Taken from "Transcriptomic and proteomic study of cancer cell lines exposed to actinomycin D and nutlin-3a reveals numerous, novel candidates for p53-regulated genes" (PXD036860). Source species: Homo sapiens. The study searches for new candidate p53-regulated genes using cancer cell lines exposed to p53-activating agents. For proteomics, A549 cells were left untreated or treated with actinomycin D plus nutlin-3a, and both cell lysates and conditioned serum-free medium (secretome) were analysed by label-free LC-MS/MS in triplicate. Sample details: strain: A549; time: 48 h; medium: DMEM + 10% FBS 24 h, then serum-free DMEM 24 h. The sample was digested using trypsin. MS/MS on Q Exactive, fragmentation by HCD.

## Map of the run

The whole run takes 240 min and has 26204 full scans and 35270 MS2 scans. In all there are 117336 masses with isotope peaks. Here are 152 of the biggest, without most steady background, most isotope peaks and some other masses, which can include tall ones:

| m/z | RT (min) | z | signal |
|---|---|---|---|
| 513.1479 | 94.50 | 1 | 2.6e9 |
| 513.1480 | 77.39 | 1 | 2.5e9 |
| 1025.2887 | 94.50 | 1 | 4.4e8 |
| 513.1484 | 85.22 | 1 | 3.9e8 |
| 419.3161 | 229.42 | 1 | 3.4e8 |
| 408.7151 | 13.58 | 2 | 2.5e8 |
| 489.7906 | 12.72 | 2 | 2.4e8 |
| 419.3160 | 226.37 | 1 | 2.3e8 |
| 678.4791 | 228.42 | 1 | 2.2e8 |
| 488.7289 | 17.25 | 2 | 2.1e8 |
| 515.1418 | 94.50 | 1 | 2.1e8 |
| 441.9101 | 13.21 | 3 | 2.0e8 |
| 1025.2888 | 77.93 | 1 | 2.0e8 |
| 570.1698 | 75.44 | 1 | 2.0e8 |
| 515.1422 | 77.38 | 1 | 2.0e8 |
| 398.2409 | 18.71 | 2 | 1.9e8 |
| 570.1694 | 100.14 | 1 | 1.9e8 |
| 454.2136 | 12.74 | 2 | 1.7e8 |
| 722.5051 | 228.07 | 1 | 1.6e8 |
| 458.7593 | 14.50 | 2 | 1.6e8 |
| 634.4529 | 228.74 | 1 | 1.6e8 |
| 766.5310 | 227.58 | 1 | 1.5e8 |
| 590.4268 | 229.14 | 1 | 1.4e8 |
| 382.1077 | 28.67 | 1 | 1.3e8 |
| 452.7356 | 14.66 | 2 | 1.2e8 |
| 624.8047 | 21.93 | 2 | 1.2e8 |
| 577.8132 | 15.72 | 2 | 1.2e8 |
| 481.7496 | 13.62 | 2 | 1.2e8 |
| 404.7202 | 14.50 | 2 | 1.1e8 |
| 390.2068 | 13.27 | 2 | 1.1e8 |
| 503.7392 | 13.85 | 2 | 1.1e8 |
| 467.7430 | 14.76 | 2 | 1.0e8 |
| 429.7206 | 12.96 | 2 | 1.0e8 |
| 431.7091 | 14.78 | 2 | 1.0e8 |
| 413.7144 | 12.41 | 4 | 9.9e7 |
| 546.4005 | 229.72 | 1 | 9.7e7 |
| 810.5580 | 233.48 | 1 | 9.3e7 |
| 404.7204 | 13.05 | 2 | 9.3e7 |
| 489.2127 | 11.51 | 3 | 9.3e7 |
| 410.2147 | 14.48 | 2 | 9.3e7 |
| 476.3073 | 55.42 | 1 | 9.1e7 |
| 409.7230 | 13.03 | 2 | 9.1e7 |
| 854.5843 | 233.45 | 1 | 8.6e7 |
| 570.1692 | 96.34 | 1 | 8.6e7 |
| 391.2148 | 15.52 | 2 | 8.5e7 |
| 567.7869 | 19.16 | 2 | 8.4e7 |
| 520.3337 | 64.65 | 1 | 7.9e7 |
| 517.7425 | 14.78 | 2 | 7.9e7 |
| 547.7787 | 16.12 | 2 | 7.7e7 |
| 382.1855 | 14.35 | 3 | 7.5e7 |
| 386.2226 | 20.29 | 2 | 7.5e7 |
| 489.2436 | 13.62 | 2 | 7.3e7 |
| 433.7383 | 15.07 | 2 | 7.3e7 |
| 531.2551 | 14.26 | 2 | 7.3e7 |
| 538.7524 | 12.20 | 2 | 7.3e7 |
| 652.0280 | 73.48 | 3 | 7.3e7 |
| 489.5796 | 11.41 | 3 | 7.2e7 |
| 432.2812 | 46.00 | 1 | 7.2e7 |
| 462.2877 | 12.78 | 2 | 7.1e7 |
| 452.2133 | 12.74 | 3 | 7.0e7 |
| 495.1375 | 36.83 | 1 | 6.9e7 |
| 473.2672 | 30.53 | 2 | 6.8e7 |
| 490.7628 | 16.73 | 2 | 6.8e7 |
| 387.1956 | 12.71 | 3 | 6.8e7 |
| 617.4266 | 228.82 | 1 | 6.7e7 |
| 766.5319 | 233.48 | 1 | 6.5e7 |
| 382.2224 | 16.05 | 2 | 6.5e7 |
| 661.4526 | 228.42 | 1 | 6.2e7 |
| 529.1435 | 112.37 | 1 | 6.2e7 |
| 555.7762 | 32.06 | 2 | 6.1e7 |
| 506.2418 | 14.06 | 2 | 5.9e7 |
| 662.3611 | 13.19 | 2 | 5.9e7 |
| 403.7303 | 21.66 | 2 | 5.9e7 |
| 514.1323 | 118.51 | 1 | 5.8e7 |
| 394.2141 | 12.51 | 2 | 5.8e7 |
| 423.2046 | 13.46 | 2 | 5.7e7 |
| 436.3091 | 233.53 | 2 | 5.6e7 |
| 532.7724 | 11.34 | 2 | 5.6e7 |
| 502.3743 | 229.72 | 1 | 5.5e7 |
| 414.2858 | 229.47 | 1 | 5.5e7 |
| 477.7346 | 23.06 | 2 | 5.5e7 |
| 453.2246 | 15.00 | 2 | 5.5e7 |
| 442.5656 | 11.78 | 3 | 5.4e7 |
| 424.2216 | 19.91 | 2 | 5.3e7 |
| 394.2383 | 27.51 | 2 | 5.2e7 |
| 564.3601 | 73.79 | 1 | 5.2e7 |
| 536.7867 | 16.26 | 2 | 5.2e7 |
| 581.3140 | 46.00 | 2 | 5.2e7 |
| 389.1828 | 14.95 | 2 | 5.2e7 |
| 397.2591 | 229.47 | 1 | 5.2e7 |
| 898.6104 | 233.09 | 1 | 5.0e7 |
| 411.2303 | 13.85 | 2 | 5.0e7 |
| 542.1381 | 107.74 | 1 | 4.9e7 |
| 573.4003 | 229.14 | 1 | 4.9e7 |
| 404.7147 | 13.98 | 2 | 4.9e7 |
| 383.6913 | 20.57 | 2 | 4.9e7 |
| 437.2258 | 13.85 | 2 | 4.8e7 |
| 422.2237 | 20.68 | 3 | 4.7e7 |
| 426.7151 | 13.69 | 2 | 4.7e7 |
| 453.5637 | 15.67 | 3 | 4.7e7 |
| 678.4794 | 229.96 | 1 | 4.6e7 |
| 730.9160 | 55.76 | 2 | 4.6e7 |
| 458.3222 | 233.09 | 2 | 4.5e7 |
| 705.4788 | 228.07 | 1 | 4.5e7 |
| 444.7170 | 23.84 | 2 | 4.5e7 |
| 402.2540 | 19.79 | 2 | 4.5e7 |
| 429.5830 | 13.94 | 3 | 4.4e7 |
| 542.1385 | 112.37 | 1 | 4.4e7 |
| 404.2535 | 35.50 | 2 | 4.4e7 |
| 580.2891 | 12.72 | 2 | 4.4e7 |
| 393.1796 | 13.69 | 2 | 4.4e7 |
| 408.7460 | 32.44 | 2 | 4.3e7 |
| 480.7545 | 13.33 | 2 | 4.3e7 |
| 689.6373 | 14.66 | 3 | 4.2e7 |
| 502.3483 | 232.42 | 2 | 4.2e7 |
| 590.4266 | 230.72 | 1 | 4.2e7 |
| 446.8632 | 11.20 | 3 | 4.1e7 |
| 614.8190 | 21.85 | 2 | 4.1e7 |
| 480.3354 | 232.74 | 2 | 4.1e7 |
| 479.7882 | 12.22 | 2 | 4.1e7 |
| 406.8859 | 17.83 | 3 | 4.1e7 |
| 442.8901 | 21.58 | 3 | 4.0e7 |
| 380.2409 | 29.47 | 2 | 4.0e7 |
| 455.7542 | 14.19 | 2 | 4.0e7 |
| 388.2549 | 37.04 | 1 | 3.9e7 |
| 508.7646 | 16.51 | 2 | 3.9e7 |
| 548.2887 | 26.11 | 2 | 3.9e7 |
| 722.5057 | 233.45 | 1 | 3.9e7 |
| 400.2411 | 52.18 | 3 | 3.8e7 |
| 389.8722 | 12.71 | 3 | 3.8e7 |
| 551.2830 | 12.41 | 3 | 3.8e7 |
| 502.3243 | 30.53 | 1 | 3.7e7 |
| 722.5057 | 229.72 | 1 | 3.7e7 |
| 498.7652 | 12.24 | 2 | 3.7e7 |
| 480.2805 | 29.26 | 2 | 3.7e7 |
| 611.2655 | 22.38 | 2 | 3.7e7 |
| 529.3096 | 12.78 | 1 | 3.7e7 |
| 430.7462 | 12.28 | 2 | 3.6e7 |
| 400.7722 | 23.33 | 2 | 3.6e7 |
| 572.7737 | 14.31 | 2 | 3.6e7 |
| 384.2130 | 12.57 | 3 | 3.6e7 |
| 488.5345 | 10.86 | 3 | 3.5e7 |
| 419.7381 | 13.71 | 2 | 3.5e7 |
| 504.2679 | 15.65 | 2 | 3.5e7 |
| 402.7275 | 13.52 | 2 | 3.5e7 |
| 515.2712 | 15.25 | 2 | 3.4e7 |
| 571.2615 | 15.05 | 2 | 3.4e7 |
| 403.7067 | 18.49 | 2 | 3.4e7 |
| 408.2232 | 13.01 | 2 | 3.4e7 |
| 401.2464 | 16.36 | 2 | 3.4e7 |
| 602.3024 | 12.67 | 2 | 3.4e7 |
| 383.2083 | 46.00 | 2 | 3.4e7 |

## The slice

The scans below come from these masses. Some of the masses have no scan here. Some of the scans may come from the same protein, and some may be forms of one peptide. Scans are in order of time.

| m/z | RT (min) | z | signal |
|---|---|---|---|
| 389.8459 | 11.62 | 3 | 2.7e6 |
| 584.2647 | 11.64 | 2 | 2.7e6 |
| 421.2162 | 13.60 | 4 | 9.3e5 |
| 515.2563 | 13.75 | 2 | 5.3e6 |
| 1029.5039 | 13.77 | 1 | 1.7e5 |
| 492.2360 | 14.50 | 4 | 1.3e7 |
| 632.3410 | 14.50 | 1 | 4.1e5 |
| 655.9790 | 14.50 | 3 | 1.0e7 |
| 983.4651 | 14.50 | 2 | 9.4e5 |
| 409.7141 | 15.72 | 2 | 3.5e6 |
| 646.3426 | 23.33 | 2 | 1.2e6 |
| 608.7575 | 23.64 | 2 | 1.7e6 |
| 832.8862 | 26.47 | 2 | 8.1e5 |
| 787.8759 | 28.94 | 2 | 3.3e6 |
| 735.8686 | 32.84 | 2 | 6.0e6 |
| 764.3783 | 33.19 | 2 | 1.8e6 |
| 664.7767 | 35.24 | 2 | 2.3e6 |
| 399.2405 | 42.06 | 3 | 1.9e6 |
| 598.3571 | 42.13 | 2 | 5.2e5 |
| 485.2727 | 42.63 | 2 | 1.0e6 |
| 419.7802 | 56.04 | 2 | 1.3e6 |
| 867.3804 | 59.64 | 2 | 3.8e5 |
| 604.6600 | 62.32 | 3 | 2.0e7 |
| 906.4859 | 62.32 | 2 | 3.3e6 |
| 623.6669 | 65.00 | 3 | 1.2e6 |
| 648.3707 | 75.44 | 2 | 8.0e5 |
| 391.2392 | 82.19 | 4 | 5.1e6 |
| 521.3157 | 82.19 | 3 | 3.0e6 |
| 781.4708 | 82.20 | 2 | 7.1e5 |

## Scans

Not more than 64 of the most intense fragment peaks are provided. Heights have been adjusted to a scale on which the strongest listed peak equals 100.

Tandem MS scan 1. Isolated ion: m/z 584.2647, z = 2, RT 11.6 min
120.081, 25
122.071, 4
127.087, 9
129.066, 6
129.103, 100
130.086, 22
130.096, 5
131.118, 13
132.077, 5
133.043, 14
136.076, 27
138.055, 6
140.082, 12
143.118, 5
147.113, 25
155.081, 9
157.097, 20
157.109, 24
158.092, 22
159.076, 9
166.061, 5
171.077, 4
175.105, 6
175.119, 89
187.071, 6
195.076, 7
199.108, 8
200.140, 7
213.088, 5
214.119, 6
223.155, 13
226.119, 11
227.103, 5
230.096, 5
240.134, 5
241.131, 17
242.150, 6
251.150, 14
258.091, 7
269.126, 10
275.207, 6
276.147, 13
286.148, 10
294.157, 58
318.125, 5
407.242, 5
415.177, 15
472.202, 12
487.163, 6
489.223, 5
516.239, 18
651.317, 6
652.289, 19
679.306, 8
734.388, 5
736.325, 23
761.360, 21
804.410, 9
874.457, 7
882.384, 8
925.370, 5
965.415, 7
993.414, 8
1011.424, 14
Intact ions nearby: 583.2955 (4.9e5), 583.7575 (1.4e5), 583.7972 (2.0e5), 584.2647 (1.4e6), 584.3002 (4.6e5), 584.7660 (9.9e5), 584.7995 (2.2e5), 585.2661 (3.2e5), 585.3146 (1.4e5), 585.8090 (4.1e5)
Match: RETEYGPC(+57.02)R, probability 99%
Source protein: Insulin-like growth factor-binding protein 3 (IGFBP3, P17936)
Explained peaks: 133.043: C(cam) immonium, 136.076: Y immonium, 157.109: y1-H2O, 158.092: y1-NH3, 175.119: y1, 269.126: b2-NH3, 286.148: b2, 318.125: y2-NH3, 415.177: y3-NH3, 472.202: y4-NH3, 489.223: y4, 516.239: b4, 652.289: y5, 679.306: b5, 736.325: b6, 882.384: y7, 965.415: a8, 993.414: b8, 1011.424: y8

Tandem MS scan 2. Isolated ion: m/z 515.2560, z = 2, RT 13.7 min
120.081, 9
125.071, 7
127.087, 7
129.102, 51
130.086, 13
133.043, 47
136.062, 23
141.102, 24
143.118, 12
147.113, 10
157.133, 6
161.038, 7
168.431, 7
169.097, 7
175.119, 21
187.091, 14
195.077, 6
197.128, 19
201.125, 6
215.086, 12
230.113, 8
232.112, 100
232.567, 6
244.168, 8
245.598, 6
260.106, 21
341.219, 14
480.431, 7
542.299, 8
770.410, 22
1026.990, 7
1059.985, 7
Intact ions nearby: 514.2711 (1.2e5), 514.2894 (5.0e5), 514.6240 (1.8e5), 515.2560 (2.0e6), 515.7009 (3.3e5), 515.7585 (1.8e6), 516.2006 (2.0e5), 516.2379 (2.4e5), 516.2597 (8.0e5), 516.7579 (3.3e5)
Match: C(+57.02)VVESGGPPK, probability 99%
Source protein: Neogenin (NEO1, Q92859)
Explained peaks: 129.102: y1-H2O, 130.086: y1-NH3, 133.043: a1, 147.113: y1, 232.112: a2, 244.168: y2, 260.106: b2, 341.219: y3, 542.299: y6, 770.410: y8

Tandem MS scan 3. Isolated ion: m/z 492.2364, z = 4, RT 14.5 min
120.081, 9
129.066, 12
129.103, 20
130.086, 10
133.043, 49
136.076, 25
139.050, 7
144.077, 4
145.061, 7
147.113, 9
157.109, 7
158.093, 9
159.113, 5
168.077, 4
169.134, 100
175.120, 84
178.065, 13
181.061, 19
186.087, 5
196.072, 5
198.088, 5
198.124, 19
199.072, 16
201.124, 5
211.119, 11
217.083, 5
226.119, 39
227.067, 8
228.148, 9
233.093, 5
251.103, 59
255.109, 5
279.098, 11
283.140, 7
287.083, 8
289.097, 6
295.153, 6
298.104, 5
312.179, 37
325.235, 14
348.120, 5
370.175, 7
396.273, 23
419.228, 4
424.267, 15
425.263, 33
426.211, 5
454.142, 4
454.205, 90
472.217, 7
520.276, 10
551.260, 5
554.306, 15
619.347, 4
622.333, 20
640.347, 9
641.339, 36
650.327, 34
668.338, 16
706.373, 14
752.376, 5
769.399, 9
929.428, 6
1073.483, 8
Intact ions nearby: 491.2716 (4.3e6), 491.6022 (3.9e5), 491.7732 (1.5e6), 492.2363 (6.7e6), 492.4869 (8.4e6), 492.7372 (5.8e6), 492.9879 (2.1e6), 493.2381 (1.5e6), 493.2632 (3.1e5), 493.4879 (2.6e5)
Match: EDARPVPQGSC(+57.02)QSELHR, probability 99%
Source protein: Insulin-like growth factor-binding protein 4 (IGFBP4, P22692)
Explained peaks: 133.043: C(cam) immonium, 157.109: y1-H2O, 158.093: y1-NH3, 175.120: y1, 217.083: a2, 227.067: b2-H2O, 283.140: internal PQG, 295.153: y2-NH3, 298.104: b3-H2O, 312.179: y2, 370.175: internal PQGS, 424.267: internal ARPV, 425.263: y3, 454.205: b4-H2O, 472.217: b4, 551.260: b5-H2O, 554.306: y4, 640.347: a6, 641.339: y5, 650.327: b6-H2O, 668.338: b6, 752.376: y6-NH3, 769.399: y6, 929.428: y7, 1073.483: y9

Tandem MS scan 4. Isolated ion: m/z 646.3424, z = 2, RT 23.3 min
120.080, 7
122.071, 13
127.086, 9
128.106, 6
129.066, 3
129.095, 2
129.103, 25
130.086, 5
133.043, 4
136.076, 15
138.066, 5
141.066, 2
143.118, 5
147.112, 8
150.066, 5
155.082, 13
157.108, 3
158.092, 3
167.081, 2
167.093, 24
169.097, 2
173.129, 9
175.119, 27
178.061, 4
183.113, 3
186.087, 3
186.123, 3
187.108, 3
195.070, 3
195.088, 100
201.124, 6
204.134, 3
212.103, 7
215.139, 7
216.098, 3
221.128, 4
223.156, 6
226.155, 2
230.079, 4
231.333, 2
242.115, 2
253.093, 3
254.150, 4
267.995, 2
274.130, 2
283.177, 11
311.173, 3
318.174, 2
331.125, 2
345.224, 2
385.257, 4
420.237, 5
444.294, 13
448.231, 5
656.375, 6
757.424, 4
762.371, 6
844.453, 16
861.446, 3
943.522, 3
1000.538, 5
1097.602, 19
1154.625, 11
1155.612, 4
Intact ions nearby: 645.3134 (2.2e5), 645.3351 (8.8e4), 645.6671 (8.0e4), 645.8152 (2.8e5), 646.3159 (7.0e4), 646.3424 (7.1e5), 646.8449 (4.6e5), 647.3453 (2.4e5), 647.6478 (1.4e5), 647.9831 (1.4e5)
Match: HGPGVSTPDVAVR, probability 99%
Source protein: Neogenin (NEO1, Q92859)
Explained peaks: 127.086: internal GP-CO, 155.082: internal GP, 157.108: y1-H2O, 158.092: y1-NH3, 167.093: a2, 169.097: internal VS-H2O, 175.119: y1, 187.108: internal VS, 195.088: b2, 212.103: internal GPG, 254.150: internal PGV, 274.130: b3-H2O, 311.173: internal GPGV, 345.224: y3, 420.237: a5, 444.294: y4, 448.231: b5, 656.375: y6, 757.424: y7, 844.453: y8, 943.522: y9, 1000.538: y10, 1097.602: y11, 1154.625: y12

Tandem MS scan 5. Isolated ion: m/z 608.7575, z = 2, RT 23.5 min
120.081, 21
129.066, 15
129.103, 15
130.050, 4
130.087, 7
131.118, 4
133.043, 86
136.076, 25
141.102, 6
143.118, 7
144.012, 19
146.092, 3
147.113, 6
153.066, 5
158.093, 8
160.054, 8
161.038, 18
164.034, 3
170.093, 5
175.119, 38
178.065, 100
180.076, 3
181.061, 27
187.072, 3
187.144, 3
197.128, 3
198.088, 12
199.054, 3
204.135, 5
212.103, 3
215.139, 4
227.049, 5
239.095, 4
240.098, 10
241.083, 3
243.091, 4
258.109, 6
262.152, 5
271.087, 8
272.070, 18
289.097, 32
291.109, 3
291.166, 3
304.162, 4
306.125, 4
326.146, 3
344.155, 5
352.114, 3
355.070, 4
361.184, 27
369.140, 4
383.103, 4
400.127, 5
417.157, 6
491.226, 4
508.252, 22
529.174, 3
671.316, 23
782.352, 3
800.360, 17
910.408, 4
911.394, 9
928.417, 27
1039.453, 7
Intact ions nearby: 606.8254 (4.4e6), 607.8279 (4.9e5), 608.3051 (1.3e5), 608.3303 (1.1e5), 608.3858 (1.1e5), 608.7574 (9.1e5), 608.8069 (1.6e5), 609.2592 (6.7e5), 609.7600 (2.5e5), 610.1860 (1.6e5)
Match: C(+57.02)QQEYFGER, probability 99%
Source protein: Amphiregulin (AREG, P15514)
Explained peaks: 120.081: F immonium, 133.043: a1, 136.076: Y immonium, 158.093: y1-NH3, 175.119: y1, 187.072: internal GE, 240.098: internal QE-H2O, 258.109: internal QE, 271.087: b2-H2O, 272.070: b2-NH3, 289.097: b2, 304.162: y2, 344.155: y3-NH3, 361.184: y3, 400.127: b3-NH3, 417.157: b3, 491.226: y4-NH3, 508.252: y4, 529.174: b4-NH3, 671.316: y5, 782.352: y6-H2O, 800.360: y6, 910.408: y7-H2O, 911.394: y7-NH3, 928.417: y7, 1039.453: y8-NH3

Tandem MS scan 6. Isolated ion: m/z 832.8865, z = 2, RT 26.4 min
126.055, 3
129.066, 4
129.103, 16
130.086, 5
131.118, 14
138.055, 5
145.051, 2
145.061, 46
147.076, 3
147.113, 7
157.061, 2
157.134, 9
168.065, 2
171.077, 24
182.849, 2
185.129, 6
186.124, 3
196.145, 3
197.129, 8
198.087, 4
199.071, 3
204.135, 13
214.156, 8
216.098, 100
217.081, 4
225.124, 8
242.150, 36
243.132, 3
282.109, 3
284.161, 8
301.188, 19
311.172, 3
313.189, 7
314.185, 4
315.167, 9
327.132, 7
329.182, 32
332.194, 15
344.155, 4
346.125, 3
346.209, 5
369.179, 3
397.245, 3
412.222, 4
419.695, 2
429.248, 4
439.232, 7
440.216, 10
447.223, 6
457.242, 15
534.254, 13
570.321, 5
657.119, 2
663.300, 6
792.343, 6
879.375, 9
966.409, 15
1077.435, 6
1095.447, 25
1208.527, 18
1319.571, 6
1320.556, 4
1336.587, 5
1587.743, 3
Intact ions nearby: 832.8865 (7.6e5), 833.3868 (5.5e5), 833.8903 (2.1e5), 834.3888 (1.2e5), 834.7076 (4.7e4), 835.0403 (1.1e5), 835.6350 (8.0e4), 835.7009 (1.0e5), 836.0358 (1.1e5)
Match: SGALQIESSEESDQGK, probability 99%
Source protein: Receptor-type tyrosine-protein phosphatase F (PTPRF, P10586)
Explained peaks: 129.066: internal GA, 129.103: y1-H2O, 130.086: y1-NH3, 145.061: b2, 147.113: y1, 157.134: internal AL-CO, 185.129: internal AL, 186.124: y2-H2O, 198.087: b3-H2O, 199.071: internal ES-H2O, 204.135: y2, 214.156: internal LQ-CO, 216.098: b3, 217.081: internal ES, 225.124: internal IE-H2O, 242.150: internal LQ, 243.132: internal IE, 301.188: a4, 311.172: b4-H2O, 313.189: internal ALQ, 314.185: y3-H2O, 315.167: y3-NH3, 329.182: b4, 332.194: y3, 346.125: internal SEE, 429.248: a5, 439.232: b5-H2O, 440.216: b5-NH3, 447.223: y4, 457.242: b5, 534.254: y5, 570.321: b6, 663.300: y6, 792.343: y7, 879.375: y8, 966.409: y9, 1077.435: y10-H2O, 1095.447: y10, 1208.527: y11, 1319.571: y12-NH3, 1336.587: y12

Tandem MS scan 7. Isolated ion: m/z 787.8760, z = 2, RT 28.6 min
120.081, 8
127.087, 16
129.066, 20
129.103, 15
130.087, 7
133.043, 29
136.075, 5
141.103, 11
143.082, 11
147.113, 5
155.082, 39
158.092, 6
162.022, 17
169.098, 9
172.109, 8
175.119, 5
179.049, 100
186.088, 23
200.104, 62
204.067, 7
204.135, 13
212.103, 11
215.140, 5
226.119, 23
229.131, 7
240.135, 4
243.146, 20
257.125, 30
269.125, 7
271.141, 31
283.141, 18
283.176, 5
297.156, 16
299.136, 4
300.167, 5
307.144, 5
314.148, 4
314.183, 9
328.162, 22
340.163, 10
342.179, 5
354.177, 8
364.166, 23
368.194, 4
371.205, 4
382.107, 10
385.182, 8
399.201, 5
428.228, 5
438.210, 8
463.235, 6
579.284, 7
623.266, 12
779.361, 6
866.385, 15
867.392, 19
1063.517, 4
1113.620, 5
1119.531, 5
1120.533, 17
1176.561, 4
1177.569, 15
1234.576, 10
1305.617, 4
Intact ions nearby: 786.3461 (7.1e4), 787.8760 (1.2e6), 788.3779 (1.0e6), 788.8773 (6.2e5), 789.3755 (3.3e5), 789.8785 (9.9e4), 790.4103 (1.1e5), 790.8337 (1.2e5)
Match: unassigned

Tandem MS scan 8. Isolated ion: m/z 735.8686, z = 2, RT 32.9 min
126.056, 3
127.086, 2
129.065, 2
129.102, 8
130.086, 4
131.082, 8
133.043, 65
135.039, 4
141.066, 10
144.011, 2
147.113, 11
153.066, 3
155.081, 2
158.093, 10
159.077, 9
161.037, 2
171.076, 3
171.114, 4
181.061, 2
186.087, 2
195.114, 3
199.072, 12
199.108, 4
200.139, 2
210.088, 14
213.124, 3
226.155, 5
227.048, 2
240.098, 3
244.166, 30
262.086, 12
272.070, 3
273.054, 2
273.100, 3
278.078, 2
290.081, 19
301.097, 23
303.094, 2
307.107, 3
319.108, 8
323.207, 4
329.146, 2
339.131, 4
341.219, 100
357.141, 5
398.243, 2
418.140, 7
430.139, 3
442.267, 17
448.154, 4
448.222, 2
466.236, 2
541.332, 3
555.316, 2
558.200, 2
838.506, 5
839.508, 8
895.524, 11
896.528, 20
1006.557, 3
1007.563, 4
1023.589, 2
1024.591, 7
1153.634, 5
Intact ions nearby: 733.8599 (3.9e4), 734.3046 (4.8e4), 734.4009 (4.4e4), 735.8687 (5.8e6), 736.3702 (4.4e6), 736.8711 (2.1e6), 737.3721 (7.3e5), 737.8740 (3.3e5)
Match: GTC(+57.02)EQGPSIVTPPK, probability 99%
Source protein: Insulin-like growth factor-binding protein 7 (IGFBP7, Q16270)
Explained peaks: 127.086: internal GP-CO, 129.102: y1-H2O, 130.086: y1-NH3, 131.082: a2, 133.043: C(cam) immonium, 141.066: b2-H2O, 147.113: y1, 155.081: internal GP, 158.093: internal QG-CO, 159.077: b2, 171.114: internal TP-CO, 186.087: internal QG, 195.114: internal PP, 199.108: internal TP, 226.155: y2-H2O, 244.166: y2, 262.086: internal TC(+57.02), 272.070: internal C(+57.02)E-H2O, 290.081: internal C(+57.02)E, 301.097: b3-H2O, 319.108: b3, 323.207: y3-H2O, 341.219: y3, 418.140: internal C(+57.02)EQ, 430.139: b4-H2O, 442.267: y4, 448.154: b4, 541.332: y5, 558.200: b5-H2O, 838.506: y8, 895.524: y9, 1006.557: y10-NH3, 1023.589: y10

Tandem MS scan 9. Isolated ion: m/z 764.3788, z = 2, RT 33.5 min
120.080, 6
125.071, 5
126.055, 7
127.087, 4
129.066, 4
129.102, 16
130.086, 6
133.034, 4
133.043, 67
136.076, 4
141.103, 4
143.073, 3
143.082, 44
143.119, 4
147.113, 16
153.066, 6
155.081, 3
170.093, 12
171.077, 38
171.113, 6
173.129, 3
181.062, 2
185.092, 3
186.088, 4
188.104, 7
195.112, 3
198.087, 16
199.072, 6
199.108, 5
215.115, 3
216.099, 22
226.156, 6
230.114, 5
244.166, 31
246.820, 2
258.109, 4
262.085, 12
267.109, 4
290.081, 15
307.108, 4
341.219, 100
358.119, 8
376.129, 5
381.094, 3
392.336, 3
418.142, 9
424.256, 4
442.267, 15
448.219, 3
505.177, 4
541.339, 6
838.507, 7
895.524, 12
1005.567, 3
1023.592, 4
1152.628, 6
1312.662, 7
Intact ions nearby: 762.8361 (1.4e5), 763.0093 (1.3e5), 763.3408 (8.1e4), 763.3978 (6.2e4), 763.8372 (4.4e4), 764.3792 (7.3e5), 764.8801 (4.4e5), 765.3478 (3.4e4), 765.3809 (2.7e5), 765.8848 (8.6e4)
Relative to scan 8, this peptide measures about 57.02 Da heavier. Recurring here: scan 8's y1, y2, y3, y4, y5, y8, y9 and y10. Moved by the same mass: that scan's b2 to 216.099, b3 to 376.129, b4 to 505.177.
Match: (+57.02)-GTC(+57.02)EQGPSIVTPPK, probability 70%
Source protein: Insulin-like growth factor-binding protein 7 (IGFBP7, Q16270), if the peptide is right
Explained peaks: 127.087: internal GP-CO, 129.102: y1-H2O, 130.086: y1-NH3, 133.043: C(cam) immonium, 147.113: y1, 155.081: internal GP, 171.113: internal TP-CO, 185.092: internal PS, 186.088: internal QG, 188.104: a2, 195.112: internal PP, 198.087: b2-H2O, 199.108: internal TP, 216.099: b2, 226.156: y2-H2O, 230.114: internal EQ-CO, 244.166: y2, 258.109: internal EQ, 262.085: internal TC(+57.02), 290.081: internal C(+57.02)E, 341.219: y3, 358.119: b3-H2O, 376.129: b3, 418.142: internal C(+57.02)EQ, 424.256: y4-H2O, 442.267: y4, 505.177: b4, 541.339: y5, 838.507: y8, 895.524: y9, 1005.567: y10-H2O, 1023.592: y10, 1152.628: y11, 1312.662: y12

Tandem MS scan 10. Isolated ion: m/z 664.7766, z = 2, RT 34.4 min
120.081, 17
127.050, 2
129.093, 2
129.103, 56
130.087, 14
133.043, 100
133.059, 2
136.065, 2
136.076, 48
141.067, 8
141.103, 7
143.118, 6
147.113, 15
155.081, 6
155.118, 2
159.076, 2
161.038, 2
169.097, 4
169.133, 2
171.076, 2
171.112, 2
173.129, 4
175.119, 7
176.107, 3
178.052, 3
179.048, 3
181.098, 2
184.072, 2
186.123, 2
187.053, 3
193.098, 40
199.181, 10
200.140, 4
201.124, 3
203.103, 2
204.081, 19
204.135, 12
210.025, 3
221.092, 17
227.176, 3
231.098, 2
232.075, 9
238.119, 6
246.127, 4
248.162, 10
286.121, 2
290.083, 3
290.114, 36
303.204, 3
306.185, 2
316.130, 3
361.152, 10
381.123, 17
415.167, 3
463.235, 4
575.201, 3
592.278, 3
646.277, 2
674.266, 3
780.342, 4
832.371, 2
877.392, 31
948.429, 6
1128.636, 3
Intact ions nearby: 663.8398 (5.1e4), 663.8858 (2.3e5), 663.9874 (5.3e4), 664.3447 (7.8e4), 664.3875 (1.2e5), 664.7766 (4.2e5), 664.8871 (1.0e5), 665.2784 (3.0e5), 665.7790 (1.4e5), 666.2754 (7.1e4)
Match: none found

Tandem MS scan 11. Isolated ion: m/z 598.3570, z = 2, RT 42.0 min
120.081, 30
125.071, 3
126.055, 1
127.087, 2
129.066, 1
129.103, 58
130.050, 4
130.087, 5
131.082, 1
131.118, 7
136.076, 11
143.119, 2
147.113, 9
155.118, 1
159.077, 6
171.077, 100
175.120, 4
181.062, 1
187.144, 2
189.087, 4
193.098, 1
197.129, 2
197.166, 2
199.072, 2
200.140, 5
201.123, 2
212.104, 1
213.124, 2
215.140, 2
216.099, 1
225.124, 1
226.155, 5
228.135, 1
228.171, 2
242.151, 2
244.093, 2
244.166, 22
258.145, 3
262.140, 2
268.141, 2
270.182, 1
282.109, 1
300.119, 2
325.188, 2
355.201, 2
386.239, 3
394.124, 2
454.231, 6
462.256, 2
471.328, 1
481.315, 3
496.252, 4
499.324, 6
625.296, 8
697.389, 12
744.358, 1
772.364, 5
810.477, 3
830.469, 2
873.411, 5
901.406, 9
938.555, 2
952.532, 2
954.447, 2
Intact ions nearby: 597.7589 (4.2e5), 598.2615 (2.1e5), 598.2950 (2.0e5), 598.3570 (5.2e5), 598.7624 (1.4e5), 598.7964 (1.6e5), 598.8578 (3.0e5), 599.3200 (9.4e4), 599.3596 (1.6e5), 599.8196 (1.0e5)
Match: TGVKLPGGLEPK, probability 99%
Source protein: Insulin-like growth factor-binding protein 4 (IGFBP4, P22692)
Explained peaks: 129.103: y1-H2O, 130.087: y1-NH3, 131.082: a2, 147.113: y1, 159.077: b2, 226.155: y2-H2O, 244.166: y2, 258.145: b3, 355.201: y3-H2O, 386.239: b4, 471.328: a5, 481.315: b5-H2O, 499.324: b5, 697.389: y7, 810.477: y8

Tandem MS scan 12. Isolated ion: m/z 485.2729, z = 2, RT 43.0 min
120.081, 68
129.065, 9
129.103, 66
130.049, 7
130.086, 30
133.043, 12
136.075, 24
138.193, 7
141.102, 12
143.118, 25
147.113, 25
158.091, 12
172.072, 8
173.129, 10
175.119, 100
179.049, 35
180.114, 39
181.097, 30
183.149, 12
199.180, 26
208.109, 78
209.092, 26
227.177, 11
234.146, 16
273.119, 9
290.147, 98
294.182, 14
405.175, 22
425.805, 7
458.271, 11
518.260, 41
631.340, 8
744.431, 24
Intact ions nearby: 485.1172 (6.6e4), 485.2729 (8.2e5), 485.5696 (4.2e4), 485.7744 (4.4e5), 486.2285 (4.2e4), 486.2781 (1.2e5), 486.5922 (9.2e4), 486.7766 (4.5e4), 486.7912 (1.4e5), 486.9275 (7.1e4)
Match: QPLLLDDR, probability 99%
Source protein: Neogenin (NEO1, Q92859)
Explained peaks: 158.091: y1-NH3, 175.119: y1, 199.180: internal LL-CO, 208.109: b2-H2O, 209.092: b2-NH3, 227.177: internal LL, 273.119: y2-NH3, 290.147: y2, 405.175: y3, 518.260: y4, 631.340: y5, 744.431: y6

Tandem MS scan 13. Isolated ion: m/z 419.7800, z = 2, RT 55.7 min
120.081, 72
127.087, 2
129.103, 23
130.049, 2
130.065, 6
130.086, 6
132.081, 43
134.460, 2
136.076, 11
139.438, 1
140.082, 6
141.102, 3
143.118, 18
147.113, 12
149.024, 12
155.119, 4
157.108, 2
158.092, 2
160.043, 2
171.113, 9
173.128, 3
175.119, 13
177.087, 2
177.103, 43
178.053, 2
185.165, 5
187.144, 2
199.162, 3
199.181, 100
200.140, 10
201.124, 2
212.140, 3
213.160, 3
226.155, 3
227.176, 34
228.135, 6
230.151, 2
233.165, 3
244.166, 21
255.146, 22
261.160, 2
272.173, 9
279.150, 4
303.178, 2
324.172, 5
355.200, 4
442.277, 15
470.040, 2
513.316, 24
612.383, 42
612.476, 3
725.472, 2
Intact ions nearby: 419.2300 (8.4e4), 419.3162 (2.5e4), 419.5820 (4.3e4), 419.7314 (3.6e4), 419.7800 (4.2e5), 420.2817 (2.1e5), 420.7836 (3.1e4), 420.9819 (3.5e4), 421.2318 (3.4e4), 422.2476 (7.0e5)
Match: LIVAGLPR, probability 90%
Source protein: Neogenin (NEO1, Q92859)
Explained peaks: 143.118: internal VA-CO, 157.108: y1-H2O, 158.092: y1-NH3, 171.113: internal VA, 175.119: y1, 185.165: internal IV-CO, 199.181: a2, 213.160: internal IV, 227.176: b2, 228.135: internal VAG, 255.146: y2-NH3, 272.173: y2, 442.277: y4, 513.316: y5, 612.383: y6, 725.472: y7

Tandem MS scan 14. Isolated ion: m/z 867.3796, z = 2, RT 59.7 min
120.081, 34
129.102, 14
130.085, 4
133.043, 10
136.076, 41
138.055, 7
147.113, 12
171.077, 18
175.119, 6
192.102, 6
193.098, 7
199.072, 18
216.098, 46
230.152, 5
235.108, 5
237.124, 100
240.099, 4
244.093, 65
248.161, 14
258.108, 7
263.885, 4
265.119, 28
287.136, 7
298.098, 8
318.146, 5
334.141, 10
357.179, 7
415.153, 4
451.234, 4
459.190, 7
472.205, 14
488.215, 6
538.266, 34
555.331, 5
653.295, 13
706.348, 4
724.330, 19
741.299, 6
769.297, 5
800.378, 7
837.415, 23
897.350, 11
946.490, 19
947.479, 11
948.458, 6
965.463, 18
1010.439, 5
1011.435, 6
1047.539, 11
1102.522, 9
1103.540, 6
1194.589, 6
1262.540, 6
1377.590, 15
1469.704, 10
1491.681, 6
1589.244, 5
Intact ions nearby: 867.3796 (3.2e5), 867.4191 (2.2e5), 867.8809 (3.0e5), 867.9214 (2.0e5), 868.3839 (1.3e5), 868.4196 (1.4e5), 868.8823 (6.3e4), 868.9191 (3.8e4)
Match: (+57.02)-GELDC(+57.02)HQLADSFRE, probability 70%
Source protein: Insulin-like growth factor-binding protein 4 (IGFBP4, P22692), if the peptide is right
Explained peaks: 120.081: F immonium, 133.043: C(cam) immonium, 216.098: a2, 235.108: internal SF, 244.093: b2, 287.136: y2-NH3, 298.098: internal C(+57.02)H, 357.179: b3, 451.234: y3, 472.205: b4, 538.266: y4, 653.295: y5, 724.330: y6, 741.299: a6, 769.297: b6, 837.415: y7, 897.350: b7, 948.458: y8-NH3, 965.463: y8, 1010.439: b8, 1011.435: b8 iso1, 1102.522: y9, 1377.590: y11

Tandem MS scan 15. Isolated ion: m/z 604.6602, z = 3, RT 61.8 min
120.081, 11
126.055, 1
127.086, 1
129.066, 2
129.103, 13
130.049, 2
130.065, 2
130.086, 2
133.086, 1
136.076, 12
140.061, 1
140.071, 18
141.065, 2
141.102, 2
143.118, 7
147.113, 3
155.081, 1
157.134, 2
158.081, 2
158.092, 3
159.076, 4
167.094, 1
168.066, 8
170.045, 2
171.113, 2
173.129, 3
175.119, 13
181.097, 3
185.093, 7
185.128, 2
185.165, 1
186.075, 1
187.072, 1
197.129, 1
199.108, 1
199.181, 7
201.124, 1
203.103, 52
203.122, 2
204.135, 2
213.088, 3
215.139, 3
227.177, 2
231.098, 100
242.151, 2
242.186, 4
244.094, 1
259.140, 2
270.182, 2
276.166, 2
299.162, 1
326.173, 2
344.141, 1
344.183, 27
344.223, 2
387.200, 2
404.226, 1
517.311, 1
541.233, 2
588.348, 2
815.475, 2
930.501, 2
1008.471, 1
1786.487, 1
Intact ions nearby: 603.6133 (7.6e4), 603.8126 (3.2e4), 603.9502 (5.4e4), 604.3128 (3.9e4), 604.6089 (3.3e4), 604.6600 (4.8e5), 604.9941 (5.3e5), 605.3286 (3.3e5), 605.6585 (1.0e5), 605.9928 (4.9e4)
Match: TELLPGDRDNLAIQTR, probability 99%
Source protein: Insulin-like growth factor-binding protein 7 (IGFBP7, Q16270)
Explained peaks: 127.086: internal PG-CO, 155.081: internal PG, 157.134: internal LA-CO, 158.092: y1-NH3, 175.119: y1, 185.128: internal LA, 199.181: internal LL-CO, 203.103: a2, 213.088: b2-H2O, 227.177: internal LL, 231.098: b2, 242.151: internal IQ, 259.140: y2-NH3, 276.166: y2, 326.173: b3-H2O, 344.183: b3, 387.200: y3-NH3, 404.226: y3, 517.311: y4, 588.348: y5, 815.475: y7, 930.501: y8

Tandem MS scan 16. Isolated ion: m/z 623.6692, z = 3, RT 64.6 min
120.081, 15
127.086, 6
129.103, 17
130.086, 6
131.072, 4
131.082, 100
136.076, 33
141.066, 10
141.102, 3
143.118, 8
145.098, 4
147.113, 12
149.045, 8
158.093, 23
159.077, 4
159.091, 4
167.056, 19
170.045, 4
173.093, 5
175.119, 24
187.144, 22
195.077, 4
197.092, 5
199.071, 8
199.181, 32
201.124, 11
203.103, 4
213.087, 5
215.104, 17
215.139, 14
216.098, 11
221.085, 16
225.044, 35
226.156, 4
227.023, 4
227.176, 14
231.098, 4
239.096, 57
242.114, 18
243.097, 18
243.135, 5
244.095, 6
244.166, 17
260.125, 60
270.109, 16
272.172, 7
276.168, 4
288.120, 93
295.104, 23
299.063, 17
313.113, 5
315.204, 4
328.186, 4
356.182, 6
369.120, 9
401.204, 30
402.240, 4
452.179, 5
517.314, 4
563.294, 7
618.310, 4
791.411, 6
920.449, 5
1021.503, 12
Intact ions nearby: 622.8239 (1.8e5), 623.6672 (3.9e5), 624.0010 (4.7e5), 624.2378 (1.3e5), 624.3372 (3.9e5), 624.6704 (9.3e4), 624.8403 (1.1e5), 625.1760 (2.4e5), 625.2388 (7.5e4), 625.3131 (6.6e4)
Match: (+57.02)-TELLPGDRDNLAIQTR, probability 35%
Source protein: Insulin-like growth factor-binding protein 7 (IGFBP7, Q16270), if the peptide is right
Explained peaks: 131.082: a1, 158.093: y1-NH3, 159.077: b1, 175.119: y1, 260.125: a2, 270.109: b2-H2O, 276.168: y2, 288.120: b2, 401.204: b3, 517.314: y4

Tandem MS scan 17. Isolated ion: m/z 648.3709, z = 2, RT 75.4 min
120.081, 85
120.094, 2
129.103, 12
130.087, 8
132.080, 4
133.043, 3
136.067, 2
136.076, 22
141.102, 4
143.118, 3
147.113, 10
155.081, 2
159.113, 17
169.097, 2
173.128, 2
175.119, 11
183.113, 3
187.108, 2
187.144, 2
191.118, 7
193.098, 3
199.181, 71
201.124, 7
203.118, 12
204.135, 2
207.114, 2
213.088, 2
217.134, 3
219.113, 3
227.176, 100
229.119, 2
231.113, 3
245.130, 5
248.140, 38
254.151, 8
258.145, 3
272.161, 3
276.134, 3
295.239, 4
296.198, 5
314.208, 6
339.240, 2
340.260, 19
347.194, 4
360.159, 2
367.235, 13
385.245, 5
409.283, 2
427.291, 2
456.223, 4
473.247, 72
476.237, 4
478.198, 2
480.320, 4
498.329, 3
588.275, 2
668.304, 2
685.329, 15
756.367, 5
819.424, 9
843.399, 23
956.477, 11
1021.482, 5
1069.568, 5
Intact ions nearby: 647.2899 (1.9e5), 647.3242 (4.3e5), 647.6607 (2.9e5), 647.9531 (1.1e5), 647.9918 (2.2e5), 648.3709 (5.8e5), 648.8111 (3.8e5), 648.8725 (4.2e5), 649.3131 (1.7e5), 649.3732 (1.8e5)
Match: LLIISAPDPSNR, probability 99%
Source protein: Sushi repeat-containing protein SRPX2 (SRPX2, O60687)
Explained peaks: 141.102: internal AP-CO, 169.097: internal AP, 173.128: internal IS-CO, 175.119: y1, 183.113: internal IS-H2O, 199.181: a2, 201.124: internal IS, 213.088: internal PD, 227.176: b2, 254.151: internal ISA-H2O, 272.161: internal ISA, 296.198: internal IIS-H2O, 314.208: internal IIS, 340.260: b3, 385.245: internal IISA, 427.291: internal LIIS, 456.223: y4-NH3, 473.247: y4, 588.275: y5, 668.304: y6-NH3, 685.329: y6, 756.367: y7, 843.399: y8, 956.477: y9, 1069.568: y10

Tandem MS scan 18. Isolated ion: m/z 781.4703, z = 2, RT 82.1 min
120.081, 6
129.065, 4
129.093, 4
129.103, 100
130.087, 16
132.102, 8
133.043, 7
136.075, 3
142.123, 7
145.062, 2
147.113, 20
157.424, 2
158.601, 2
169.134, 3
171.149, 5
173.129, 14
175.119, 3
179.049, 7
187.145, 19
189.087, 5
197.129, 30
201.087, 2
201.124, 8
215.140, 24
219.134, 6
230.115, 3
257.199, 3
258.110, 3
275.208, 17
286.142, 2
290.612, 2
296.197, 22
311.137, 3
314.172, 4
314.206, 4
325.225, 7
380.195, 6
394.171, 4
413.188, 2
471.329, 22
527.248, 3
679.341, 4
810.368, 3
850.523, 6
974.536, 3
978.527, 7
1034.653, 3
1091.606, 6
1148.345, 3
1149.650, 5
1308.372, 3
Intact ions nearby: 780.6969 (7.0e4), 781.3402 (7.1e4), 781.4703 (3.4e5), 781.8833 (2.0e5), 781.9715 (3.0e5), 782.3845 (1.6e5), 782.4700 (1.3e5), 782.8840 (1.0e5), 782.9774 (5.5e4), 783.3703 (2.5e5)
Match: ITVVDALHEIPVKK, probability 99%
Source protein: Insulin-like growth factor-binding protein 7 (IGFBP7, Q16270)
Explained peaks: 129.103: y1-H2O, 130.087: y1-NH3, 147.113: y1, 173.129: internal TV-CO, 187.145: a2, 197.129: b2-H2O, 201.124: internal TV, 215.140: b2, 257.199: y2-H2O, 275.208: y2, 286.142: internal VDA, 296.197: b3-H2O, 314.172: internal VVD, 314.206: b3, 325.225: internal PVK, 380.195: internal LHE, 471.329: y4, 850.523: y7, 978.527: b9, 1034.653: y9, 1091.606: b10, 1149.650: y10

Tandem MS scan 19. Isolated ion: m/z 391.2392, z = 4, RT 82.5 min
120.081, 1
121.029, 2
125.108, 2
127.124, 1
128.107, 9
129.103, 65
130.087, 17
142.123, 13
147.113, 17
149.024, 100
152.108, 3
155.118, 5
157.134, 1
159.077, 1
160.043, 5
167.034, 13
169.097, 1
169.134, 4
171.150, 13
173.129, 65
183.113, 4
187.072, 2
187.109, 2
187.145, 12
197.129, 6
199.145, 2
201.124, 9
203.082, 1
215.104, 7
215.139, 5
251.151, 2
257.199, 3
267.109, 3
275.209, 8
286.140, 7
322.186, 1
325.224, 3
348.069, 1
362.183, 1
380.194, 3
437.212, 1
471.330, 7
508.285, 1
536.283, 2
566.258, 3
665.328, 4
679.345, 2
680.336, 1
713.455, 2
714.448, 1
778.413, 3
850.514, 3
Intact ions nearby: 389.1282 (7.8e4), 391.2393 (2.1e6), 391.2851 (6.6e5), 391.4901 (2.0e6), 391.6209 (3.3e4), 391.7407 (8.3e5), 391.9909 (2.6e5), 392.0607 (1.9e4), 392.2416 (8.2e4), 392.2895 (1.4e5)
The same neutral mass as scan 18, in a different charge state and at about the same time. The peaks in common include scan 18's b2, y1, y2, y4 and y7.
Match: ITVVDALHEIPVKK, probability 90%
Source protein: Insulin-like growth factor-binding protein 7 (IGFBP7, Q16270)
Explained peaks: 129.103: y1-H2O, 130.087: y1-NH3, 147.113: y1, 187.145: a2, 197.129: b2-H2O, 215.139: b2, 257.199: y2-H2O, 275.209: y2, 471.330: y4, 713.455: y6, 850.514: y7

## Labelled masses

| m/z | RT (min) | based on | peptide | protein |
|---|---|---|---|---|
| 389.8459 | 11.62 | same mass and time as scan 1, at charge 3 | RETEYGPC(+57.02)R | IGFBP3 |
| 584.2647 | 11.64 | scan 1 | RETEYGPC(+57.02)R | IGFBP3 |
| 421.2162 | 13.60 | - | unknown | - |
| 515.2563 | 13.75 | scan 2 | C(+57.02)VVESGGPPK | NEO1 |
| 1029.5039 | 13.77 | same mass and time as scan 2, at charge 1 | C(+57.02)VVESGGPPK | NEO1 |
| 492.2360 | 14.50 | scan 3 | EDARPVPQGSC(+57.02)QSELHR | IGFBP4 |
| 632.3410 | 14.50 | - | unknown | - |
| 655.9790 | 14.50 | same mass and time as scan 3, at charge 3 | EDARPVPQGSC(+57.02)QSELHR | IGFBP4 |
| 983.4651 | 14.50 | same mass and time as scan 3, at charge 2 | EDARPVPQGSC(+57.02)QSELHR | IGFBP4 |
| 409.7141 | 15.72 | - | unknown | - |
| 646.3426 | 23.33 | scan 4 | HGPGVSTPDVAVR | NEO1 |
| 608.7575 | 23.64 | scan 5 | C(+57.02)QQEYFGER | AREG |
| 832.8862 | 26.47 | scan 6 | SGALQIESSEESDQGK | PTPRF |
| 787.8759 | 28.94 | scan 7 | unknown | - |
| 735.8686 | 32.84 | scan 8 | GTC(+57.02)EQGPSIVTPPK | IGFBP7 |
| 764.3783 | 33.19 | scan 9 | (+57.02)-GTC(+57.02)EQGPSIVTPPK (uncertain) | IGFBP7, if the peptide is right |
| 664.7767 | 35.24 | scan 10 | unknown | - |
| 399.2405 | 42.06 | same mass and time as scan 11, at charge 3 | TGVKLPGGLEPK | IGFBP4 |
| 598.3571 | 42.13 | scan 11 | TGVKLPGGLEPK | IGFBP4 |
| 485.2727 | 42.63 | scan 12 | QPLLLDDR | NEO1 |
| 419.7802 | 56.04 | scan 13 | LIVAGLPR | NEO1 |
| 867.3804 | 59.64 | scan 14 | (+57.02)-GELDC(+57.02)HQLADSFRE (uncertain) | IGFBP4, if the peptide is right |
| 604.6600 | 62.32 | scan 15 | TELLPGDRDNLAIQTR | IGFBP7 |
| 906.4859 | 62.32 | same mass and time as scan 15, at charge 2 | TELLPGDRDNLAIQTR | IGFBP7 |
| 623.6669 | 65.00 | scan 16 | (+57.02)-TELLPGDRDNLAIQTR (only a guess) | IGFBP7, if the peptide is right |
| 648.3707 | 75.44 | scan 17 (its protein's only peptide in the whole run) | LLIISAPDPSNR | SRPX2 (rests on one peptide) |
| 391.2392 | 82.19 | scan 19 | ITVVDALHEIPVKK | IGFBP7 |
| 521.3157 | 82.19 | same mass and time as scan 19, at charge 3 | ITVVDALHEIPVKK | IGFBP7 |
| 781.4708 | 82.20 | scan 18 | ITVVDALHEIPVKK | IGFBP7 |

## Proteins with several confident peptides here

- Scans 2, 4, 12 and 13: 4 peptides of Neogenin (NEO1, Q92859). These scans cover residues 146-153, 190-197, 221-230 and 615-627 of its 1461 residues.
- Scans 3 and 11: 2 peptides of Insulin-like growth factor-binding protein 4 (IGFBP4, P22692). These scans cover residues 164-180 and 233-244 of its 258 residues. Scan 14 may belong here too.
- Scans 8, 15, 18 and 19: 3 peptides of Insulin-like growth factor-binding protein 7 (IGFBP7, Q16270). These scans cover residues 154-167, 206-221 and 263-276 of its 282 residues. Scans 9 and 16 may belong here too.